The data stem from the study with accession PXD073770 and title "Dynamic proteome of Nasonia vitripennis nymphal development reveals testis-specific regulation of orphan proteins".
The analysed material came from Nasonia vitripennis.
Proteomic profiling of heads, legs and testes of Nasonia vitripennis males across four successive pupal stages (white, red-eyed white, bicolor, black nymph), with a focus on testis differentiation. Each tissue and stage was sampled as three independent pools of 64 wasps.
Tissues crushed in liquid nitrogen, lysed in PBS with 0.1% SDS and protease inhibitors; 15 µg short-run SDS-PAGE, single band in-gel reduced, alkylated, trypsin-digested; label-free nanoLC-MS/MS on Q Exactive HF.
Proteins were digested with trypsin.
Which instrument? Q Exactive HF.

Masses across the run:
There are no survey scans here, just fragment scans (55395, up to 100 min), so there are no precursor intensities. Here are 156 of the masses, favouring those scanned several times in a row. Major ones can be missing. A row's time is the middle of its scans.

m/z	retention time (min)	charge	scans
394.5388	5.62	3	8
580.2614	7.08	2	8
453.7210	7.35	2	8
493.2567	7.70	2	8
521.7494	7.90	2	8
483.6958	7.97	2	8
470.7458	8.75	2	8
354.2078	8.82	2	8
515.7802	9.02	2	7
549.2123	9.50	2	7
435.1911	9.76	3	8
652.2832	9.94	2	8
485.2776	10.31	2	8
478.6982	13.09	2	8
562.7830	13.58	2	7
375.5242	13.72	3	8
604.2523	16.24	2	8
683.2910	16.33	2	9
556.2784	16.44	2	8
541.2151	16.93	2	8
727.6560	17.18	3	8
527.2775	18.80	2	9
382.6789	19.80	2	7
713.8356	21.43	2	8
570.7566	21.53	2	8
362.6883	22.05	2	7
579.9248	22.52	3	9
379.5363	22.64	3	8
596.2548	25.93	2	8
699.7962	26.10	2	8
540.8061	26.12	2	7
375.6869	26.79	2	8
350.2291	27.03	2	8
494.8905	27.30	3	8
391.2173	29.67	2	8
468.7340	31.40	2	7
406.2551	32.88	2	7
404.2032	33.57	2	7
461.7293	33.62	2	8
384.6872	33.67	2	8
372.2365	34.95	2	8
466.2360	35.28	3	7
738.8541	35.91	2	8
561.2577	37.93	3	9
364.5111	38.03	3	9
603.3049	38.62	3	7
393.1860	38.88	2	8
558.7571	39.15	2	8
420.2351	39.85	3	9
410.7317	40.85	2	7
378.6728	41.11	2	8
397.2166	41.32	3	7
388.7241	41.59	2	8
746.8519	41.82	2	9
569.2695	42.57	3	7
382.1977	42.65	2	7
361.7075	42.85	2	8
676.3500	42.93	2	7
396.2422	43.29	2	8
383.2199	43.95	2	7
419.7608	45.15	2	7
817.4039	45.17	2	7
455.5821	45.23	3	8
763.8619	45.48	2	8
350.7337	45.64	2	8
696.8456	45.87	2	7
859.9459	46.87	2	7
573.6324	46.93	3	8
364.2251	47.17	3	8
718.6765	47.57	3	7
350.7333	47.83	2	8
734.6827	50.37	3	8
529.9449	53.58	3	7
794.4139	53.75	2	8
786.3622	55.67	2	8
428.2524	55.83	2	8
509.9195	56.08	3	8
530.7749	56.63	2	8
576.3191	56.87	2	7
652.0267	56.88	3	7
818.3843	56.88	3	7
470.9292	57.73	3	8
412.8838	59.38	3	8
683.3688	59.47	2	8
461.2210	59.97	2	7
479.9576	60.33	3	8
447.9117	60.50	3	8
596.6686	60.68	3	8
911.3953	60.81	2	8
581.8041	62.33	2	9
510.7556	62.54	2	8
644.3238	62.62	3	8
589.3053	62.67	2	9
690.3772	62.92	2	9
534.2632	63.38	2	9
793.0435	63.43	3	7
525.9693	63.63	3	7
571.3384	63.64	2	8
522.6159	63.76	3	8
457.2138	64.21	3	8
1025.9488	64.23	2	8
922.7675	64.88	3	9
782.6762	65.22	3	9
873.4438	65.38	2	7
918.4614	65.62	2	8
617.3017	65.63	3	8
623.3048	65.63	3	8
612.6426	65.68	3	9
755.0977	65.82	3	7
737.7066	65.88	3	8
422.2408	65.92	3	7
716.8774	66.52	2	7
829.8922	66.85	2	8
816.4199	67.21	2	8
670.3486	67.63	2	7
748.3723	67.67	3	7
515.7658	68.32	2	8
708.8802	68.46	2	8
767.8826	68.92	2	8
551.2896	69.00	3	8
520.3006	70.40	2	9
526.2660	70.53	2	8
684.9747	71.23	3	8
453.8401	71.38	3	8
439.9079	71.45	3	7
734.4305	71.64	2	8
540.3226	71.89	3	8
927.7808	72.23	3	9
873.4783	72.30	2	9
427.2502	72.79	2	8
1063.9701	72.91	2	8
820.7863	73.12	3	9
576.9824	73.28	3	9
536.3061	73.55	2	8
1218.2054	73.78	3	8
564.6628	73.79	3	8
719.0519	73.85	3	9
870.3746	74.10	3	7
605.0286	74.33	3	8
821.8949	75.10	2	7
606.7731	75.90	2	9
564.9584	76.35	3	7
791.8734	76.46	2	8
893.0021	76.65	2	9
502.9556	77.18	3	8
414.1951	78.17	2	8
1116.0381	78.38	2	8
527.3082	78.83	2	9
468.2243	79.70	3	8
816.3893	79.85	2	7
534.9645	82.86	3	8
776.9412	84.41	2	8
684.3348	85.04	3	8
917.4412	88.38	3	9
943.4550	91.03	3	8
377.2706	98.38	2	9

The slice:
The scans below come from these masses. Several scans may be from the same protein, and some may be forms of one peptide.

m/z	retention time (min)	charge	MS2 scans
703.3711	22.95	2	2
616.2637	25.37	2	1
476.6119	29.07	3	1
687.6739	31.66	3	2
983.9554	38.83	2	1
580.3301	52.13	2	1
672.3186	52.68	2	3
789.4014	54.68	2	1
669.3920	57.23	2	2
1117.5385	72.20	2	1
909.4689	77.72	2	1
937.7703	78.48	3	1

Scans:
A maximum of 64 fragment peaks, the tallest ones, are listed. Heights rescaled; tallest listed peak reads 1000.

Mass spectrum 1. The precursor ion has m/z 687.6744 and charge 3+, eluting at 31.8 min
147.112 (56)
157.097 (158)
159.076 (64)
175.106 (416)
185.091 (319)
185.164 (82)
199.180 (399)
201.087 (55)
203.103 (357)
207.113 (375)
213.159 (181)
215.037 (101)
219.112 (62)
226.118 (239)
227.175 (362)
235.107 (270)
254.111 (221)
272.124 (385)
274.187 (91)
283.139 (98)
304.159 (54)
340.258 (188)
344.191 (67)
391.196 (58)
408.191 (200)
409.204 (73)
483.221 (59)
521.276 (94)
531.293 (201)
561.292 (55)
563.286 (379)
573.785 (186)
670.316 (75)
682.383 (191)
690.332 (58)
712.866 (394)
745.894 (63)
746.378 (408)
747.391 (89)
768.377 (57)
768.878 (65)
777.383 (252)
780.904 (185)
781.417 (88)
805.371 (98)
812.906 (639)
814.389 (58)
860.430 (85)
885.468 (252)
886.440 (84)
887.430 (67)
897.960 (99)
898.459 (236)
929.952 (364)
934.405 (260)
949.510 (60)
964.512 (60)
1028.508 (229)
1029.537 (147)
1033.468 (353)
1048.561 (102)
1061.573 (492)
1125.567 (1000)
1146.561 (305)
Top candidate: TTSFAEGNKPPANPQLGGM(+15.99)K [0.99]
Protein: Protein kinase domain-containing protein (100117808, A0A7M7ISP3)
Peak identities:
m/z 147.112: y1
m/z 408.191: y4
m/z 521.276: y5
m/z 746.378: y7
m/z 860.430: y8
m/z 1028.508: y10
m/z 1125.567: y11
m/z 563.286: y11 2+
m/z 712.866: y14 2+
m/z 777.383: y15 2+
m/z 812.906: y16 2+
m/z 886.440: y17 2+
m/z 929.952: y18 2+
m/z 203.103: b2
m/z 344.191: y4-CH4SO
m/z 682.383: y7-CH4SO
m/z 964.512: y10-CH4SO
m/z 1061.573: y11-CH4SO
m/z 768.377: y15-H2O 2+
m/z 768.878: y15-NH3 2+
m/z 780.904: y16-CH4SO 2+
m/z 897.960: y18-CH4SO 2+
m/z 185.091: b2-H2O
m/z 272.124: b3-H2O
m/z 175.106: a2
m/z 201.087: AE internal
m/z 207.113: SF-CO internal
m/z 219.112: FA internal
m/z 226.118: PQ internal
m/z 235.107: SF internal
m/z 283.139: PAN internal

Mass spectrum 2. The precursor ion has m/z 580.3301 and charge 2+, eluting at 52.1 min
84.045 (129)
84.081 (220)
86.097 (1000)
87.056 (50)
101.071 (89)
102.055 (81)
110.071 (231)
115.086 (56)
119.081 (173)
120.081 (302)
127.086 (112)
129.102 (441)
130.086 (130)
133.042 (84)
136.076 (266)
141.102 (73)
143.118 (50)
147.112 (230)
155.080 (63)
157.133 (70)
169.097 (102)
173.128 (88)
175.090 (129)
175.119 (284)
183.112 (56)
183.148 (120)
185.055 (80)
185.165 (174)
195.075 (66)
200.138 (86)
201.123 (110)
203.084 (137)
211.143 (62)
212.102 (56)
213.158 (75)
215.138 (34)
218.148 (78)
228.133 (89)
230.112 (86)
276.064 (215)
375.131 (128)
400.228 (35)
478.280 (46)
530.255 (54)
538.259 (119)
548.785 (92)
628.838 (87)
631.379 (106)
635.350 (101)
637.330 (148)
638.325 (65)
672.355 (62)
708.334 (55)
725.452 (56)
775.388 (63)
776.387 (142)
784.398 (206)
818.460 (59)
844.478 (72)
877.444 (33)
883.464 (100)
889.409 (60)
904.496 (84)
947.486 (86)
Top candidate: AMLNVSQVVAK [0.99]
Protein: L-xylulose reductase (107980890, A0A7M7IRU3)
Peak identities:
m/z 147.112: y1
m/z 218.148: y2
m/z 631.379: y6
m/z 844.478: y8
m/z 203.084: b2
m/z 129.102: y1-H2O
m/z 130.086: y1-NH3
m/z 200.138: y2-H2O
m/z 201.123: y2-NH3
m/z 175.090: a2
m/z 84.045: imm. Q-NH3
m/z 84.081: imm. K-NH3
m/z 86.097: imm. L/I
m/z 87.056: imm. N
m/z 101.071: imm. Q
Looks chimeric with: C(+57.02)DVFVAYER (2+), giving y1 175.119, b2 276.064, b3 375.131, y4 538.259, y5 637.330, y6 784.398, y7 883.464

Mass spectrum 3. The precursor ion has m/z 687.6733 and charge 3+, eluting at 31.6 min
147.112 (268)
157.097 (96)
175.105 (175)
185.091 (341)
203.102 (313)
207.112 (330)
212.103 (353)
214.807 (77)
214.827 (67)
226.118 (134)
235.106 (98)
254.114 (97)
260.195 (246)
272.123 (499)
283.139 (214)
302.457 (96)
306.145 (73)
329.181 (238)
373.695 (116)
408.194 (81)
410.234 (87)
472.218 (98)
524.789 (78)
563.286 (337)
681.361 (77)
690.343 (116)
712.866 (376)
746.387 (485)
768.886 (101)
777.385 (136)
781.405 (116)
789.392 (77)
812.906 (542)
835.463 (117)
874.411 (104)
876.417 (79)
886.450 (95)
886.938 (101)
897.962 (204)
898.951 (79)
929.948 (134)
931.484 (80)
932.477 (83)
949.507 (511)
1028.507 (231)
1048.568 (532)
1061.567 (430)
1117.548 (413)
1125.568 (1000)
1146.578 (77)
The same precursor as scan 1 and at about the same time. The peaks in common include that scan's y10, y11, y11 2+, y14 2+, y15 2+, y16 2+, y17 2+ and y18 2+.
Top candidate: TTSFAEGNKPPANPQLGGM(+15.99)K [0.99]
Protein: Protein kinase domain-containing protein (100117808, A0A7M7ISP3)
Peak identities:
m/z 147.112: y1
m/z 408.194: y4
m/z 746.387: y7
m/z 373.695: y7 2+
m/z 931.484: y9
m/z 1028.507: y10
m/z 1125.568: y11
m/z 563.286: y11 2+
m/z 712.866: y14 2+
m/z 777.385: y15 2+
m/z 812.906: y16 2+
m/z 886.450: y17 2+
m/z 929.948: y18 2+
m/z 203.102: b2
m/z 1061.567: y11-CH4SO
m/z 768.886: y15-NH3 2+
m/z 897.962: y18-CH4SO 2+
m/z 185.091: b2-H2O
m/z 272.123: b3-H2O
m/z 175.105: a2
m/z 207.112: SF-CO internal
m/z 212.103: NP internal
m/z 226.118: PQ internal
m/z 235.106: SF internal
m/z 283.139: PAN internal
m/z 306.145: SFA internal

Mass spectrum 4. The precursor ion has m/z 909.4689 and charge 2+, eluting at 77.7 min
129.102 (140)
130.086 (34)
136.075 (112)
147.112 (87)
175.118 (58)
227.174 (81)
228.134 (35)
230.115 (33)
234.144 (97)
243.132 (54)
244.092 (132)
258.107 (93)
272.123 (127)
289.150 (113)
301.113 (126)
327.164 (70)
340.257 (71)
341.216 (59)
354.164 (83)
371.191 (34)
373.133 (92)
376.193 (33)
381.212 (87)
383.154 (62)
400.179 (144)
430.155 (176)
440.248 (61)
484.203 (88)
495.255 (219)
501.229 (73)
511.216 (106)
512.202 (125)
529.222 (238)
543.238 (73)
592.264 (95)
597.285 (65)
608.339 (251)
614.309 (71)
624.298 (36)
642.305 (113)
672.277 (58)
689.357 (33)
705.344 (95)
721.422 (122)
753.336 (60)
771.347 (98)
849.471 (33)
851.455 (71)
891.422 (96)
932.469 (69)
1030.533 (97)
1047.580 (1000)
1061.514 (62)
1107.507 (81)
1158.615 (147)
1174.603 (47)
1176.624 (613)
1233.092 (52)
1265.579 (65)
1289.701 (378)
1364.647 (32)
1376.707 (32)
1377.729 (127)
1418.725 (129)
Top candidate: VGDQEIEPTQILNFSK [0.99]
Protein: Elongator complex protein 2 (A0A7M7IT67)
Peak identities:
m/z 147.112: y1
m/z 234.144: y2
m/z 381.212: y3
m/z 495.255: y4
m/z 608.339: y5
m/z 721.422: y6
m/z 849.471: y7
m/z 1047.580: y9
m/z 1176.624: y10
m/z 1289.701: y11
m/z 272.123: b3
m/z 400.179: b4
m/z 529.222: b5
m/z 642.305: b6
m/z 771.347: b7
m/z 130.086: y1-NH3
m/z 1158.615: y10-H2O
m/z 383.154: b4-NH3
m/z 511.216: b5-H2O
m/z 512.202: b5-NH3
m/z 624.298: b6-H2O
m/z 753.336: b7-H2O
m/z 129.102: a2
m/z 501.229: a5
m/z 614.309: a6
m/z 227.174: IL internal
m/z 228.134: LN internal
m/z 230.115: TQ internal
m/z 243.132: EI internal
m/z 244.092: DQ internal
m/z 258.107: QE internal
m/z 301.113: GDQ internal
m/z 327.164: PTQ internal
m/z 341.216: ILN internal
m/z 371.191: QEI internal
m/z 373.133: DQE internal
m/z 430.155: GDQE internal
m/z 440.248: PTQI internal
Looks chimeric with: VAMTHPAAVTAC(+57.02)NLDLENLITDSNR (3+), giving y1 175.118, y3 376.193, y5 592.264, y6 705.344, y8 932.469, y9 1061.514, y10 1174.603

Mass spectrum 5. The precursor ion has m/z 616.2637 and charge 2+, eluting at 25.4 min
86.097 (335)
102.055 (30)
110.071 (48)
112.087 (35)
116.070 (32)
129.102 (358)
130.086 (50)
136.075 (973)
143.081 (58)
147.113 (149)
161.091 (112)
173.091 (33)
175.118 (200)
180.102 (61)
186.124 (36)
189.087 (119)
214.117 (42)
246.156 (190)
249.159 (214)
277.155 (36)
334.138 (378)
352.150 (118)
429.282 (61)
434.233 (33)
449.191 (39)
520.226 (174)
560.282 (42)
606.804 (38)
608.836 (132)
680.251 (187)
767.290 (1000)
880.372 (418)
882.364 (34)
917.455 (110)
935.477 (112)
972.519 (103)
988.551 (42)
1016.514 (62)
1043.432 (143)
Top candidate: TSYISC(+57.02)AC(+57.02)NR [0.99]
Protein: Elongator complex protein 2 (A0A7M7IT67)
Peak identities:
m/z 175.118: y1
m/z 449.191: y3
m/z 520.226: y4
m/z 680.251: y5
m/z 767.290: y6
m/z 880.372: y7
m/z 1043.432: y8
m/z 189.087: b2
m/z 352.150: b3
m/z 334.138: b3-H2O
m/z 161.091: a2
m/z 249.159: YI-CO internal
m/z 277.155: YI internal
m/z 86.097: imm. L/I
m/z 112.087: imm. R-NH3
m/z 136.075: imm. Y

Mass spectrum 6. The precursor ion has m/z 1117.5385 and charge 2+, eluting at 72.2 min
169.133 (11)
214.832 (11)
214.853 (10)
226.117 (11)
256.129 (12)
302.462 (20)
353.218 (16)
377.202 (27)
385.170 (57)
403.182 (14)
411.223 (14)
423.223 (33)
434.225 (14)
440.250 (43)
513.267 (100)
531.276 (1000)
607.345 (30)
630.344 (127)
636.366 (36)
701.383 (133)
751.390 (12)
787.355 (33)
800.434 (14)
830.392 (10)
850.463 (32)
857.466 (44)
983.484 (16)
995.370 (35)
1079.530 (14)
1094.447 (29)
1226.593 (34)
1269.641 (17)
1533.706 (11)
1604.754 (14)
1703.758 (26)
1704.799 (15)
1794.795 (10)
Top candidate: no reliable match

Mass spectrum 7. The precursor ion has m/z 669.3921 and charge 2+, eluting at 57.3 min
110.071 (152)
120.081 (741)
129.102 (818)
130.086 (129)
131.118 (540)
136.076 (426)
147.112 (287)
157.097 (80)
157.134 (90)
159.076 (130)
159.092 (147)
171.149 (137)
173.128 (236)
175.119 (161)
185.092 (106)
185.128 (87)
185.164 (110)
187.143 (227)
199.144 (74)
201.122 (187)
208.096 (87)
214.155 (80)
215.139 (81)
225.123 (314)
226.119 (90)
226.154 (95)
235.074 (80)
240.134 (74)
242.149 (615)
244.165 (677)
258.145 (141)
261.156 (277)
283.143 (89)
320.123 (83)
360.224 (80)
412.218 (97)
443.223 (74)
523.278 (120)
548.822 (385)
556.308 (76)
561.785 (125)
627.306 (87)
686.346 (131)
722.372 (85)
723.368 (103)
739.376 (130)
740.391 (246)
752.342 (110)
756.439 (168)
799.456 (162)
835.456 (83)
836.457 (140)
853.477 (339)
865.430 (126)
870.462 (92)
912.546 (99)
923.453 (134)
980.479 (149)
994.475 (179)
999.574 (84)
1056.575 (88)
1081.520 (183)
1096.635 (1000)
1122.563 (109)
Top candidate: IQPSLNSQLIPK [0.99]
Protein: Protein kinase domain-containing protein (100117808, A0A7M7ISP3)
Peak identities:
m/z 147.112: y1
m/z 244.165: y2
m/z 799.456: y7
m/z 912.546: y8
m/z 999.574: y9
m/z 1096.635: y10
m/z 548.822: y10 2+
m/z 242.149: b2
m/z 740.391: b7
m/z 129.102: y1-H2O
m/z 130.086: y1-NH3
m/z 226.154: y2-H2O
m/z 225.123: b2-NH3
m/z 723.368: b7-NH3
m/z 214.155: a2
m/z 412.218: PSLN internal
m/z 443.223: LNSQ internal
m/z 627.306: PSLNSQ internal

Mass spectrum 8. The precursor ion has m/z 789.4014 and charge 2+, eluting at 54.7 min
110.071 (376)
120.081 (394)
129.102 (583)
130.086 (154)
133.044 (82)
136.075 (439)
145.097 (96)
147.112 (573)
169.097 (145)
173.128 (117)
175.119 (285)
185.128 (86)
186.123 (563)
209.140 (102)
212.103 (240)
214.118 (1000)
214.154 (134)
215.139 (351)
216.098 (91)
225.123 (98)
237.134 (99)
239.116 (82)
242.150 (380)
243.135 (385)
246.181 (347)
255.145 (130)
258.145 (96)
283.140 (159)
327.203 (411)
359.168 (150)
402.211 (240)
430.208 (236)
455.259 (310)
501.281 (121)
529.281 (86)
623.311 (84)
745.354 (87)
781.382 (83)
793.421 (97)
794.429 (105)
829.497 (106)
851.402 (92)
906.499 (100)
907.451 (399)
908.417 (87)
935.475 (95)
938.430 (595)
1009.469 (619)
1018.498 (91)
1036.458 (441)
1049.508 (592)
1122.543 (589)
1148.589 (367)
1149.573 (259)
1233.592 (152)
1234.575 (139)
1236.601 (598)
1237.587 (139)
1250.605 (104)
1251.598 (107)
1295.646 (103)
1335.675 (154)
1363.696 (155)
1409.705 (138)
Top candidate: NVIQLASC(+57.02)GSDSVVK at M+1 [0.99]
Protein: Elongator complex protein 2 (A0A7M7IT67)
Peak identities:
m/z 147.112: y1
m/z 246.181: y2
m/z 851.402: y8
m/z 938.430: y9
m/z 1009.469: y10
m/z 1122.543: y11
m/z 1250.605: y12
m/z 1363.696: y13
m/z 214.118: b2
m/z 327.203: b3
m/z 455.259: b4
m/z 129.102: y1-H2O
m/z 130.086: y1-NH3
m/z 1233.592: y12-NH3
m/z 186.123: a2
m/z 133.044: imm. C(cam)
m/z 1251.598: y12 13C

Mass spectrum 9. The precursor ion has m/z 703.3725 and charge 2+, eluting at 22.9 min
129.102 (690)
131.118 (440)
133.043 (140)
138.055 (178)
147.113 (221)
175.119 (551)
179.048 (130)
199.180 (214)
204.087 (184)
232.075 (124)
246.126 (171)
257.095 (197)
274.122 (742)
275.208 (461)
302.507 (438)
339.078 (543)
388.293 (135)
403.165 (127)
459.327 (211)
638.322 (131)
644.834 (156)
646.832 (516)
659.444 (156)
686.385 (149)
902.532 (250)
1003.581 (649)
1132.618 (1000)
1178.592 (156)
Top candidate: LC(+57.02)ETNETVAIKK [0.99]
Protein: Protein kinase domain-containing protein (100117808, A0A7M7ISP3)
Peak identities:
m/z 147.113: y1
m/z 275.208: y2
m/z 388.293: y3
m/z 459.327: y4
m/z 659.444: y6
m/z 902.532: y8
m/z 1003.581: y9
m/z 1132.618: y10
m/z 646.832: y11 2+
m/z 274.122: b2
m/z 403.165: b3
m/z 129.102: y1-H2O
m/z 638.322: y11-NH3 2+
m/z 246.126: a2
m/z 133.043: imm. C(cam)

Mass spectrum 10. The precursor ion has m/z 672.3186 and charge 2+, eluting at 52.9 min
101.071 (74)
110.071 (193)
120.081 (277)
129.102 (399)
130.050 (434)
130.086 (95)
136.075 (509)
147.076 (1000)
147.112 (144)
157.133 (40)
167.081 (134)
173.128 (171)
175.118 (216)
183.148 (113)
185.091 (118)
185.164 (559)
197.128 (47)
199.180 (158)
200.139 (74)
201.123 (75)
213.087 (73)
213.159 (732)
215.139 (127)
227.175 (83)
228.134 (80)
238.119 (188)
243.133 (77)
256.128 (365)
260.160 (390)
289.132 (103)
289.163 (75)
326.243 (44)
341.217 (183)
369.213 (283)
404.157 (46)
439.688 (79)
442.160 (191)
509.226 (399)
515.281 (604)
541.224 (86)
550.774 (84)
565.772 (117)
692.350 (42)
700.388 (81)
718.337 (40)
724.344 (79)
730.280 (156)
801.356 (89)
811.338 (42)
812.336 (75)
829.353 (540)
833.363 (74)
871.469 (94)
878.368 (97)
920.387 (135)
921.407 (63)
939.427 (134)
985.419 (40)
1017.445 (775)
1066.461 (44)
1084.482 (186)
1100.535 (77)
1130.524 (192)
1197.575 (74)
Top candidate: no confident match

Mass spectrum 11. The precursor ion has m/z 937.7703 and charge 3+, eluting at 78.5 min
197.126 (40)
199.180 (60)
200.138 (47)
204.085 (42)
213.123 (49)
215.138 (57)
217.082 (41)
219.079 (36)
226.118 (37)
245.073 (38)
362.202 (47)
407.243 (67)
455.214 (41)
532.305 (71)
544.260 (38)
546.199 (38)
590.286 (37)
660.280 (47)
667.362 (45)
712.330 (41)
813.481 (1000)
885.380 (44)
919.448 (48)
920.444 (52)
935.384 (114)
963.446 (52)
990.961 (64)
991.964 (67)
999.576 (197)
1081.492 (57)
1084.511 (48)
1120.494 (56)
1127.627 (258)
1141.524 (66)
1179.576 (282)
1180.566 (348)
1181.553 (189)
Top candidate: ITDDVDEFNADTM(+15.99)AEGASVPALGLTNK at M+1 [0.50] or ITDDVDEFN(+0.98)ADTM(+15.99)AEGASVPALGLTNK [0.40]
Deamidation and a 13C precursor both add about 1 Da.
Protein: Elongator complex protein 2 (A0A7M7IT67)
Peak identities, taking the likeliest candidate:
m/z 362.202: y3
m/z 532.305: y5
m/z 813.481: y8
m/z 407.243: y8 2+
m/z 999.576: y10
m/z 1127.627: y12
m/z 215.138: b2
m/z 544.260: b5
m/z 935.384: b8
m/z 197.126: b2-H2O
m/z 217.082: TD internal
m/z 219.079: M(+15.99)A internal

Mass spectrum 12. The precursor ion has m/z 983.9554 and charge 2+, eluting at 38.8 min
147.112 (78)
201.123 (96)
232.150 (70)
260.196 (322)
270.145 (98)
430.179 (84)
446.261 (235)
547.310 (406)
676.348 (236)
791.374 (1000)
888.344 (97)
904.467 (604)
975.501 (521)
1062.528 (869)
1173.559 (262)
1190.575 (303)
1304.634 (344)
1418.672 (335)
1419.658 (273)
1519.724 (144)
Top candidate: ISSC(+57.02)TNNQSAIDETGELK [0.99]
Protein: Elongator complex protein 2 (A0A7M7IT67)
Peak identities:
m/z 147.112: y1
m/z 260.196: y2
m/z 446.261: y4
m/z 547.310: y5
m/z 676.348: y6
m/z 791.374: y7
m/z 904.467: y8
m/z 975.501: y9
m/z 1062.528: y10
m/z 1190.575: y11
m/z 1304.634: y12
m/z 1418.672: y13
m/z 1519.724: y14
m/z 201.123: b2
m/z 1173.559: y11-NH3
m/z 270.145: b3-H2O
m/z 430.179: b4-H2O
m/z 888.344: b8-NH3

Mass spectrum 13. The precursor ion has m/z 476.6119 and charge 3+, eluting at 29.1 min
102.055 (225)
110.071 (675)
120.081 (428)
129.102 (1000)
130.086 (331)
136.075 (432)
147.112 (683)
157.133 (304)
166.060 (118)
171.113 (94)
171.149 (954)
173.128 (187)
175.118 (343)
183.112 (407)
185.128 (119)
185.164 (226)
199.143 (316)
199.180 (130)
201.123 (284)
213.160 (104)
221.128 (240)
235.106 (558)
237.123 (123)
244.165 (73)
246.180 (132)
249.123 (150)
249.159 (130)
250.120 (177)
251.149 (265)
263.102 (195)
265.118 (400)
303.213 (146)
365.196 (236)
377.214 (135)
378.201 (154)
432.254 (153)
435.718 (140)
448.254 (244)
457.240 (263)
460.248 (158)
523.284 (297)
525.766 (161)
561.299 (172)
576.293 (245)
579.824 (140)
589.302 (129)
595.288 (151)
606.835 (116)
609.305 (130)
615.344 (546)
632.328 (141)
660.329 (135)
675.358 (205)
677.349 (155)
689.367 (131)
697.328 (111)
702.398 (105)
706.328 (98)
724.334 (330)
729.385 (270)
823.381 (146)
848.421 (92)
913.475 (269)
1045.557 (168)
Top candidate: VVALSNNKENLVK [0.90]
Protein: L-xylulose reductase (107980890, A0A7M7IRU3)
Peak identities:
m/z 147.112: y1
m/z 246.180: y2
m/z 1045.557: y9
m/z 523.284: y9 2+
m/z 579.824: y10 2+
m/z 615.344: y11 2+
m/z 199.143: b2
m/z 129.102: y1-H2O
m/z 130.086: y1-NH3
m/z 606.835: y11-NH3 2+
m/z 171.149: a2
m/z 102.055: imm. E
Looks chimeric with: DFLHPSPAEEKR (3+), giving y1 175.118, b2 263.102, y2 303.213, y3 432.254, y4 561.299, b6 697.328, y6 729.385, y8 913.475

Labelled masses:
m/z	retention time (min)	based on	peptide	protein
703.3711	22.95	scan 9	LC(+57.02)ETNETVAIKK	Protein kinase domain-containing protein (A0A7M7ISP3)
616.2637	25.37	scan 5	TSYISC(+57.02)AC(+57.02)NR	Elongator complex protein 2 (A0A7M7IT67)
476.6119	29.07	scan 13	VVALSNNKENLVK	L-xylulose reductase (A0A7M7IRU3)
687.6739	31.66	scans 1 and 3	TTSFAEGNKPPANPQLGGM(+15.99)K	Protein kinase domain-containing protein (A0A7M7ISP3)
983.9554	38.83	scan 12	ISSC(+57.02)TNNQSAIDETGELK	Elongator complex protein 2 (A0A7M7IT67)
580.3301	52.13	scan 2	AMLNVSQVVAK	L-xylulose reductase (A0A7M7IRU3)
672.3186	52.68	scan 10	unknown	-
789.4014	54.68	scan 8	NVIQLASC(+57.02)GSDSVVK at M+1	Elongator complex protein 2 (A0A7M7IT67)
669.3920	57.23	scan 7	IQPSLNSQLIPK	Protein kinase domain-containing protein (A0A7M7ISP3)
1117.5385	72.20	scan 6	unknown	-
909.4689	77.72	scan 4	VGDQEIEPTQILNFSK	Elongator complex protein 2 (A0A7M7IT67)
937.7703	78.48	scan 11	ITDDVDEFNADTM(+15.99)AEGASVPALGLTNK at M+1 (uncertain)	Elongator complex protein 2 (A0A7M7IT67)

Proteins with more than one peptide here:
- Scans 1, 3, 7 and 9: 3 peptides of Protein kinase domain-containing protein (100117808, A0A7M7ISP3). These scans cover residues 7-26, 94-105 and 401-412 of its 477 residues.
- Scans 2 and 13: 2 peptides of L-xylulose reductase (107980890, A0A7M7IRU3). These scans cover residues 34-46 and 110-120 of its 244 residues.
- Scans 4, 5, 8, 11 and 12: 5 peptides of Elongator complex protein 2 (A0A7M7IT67). These scans cover residues 4-13, 141-156, 251-268, 485-511 and 781-795 of its 802 residues.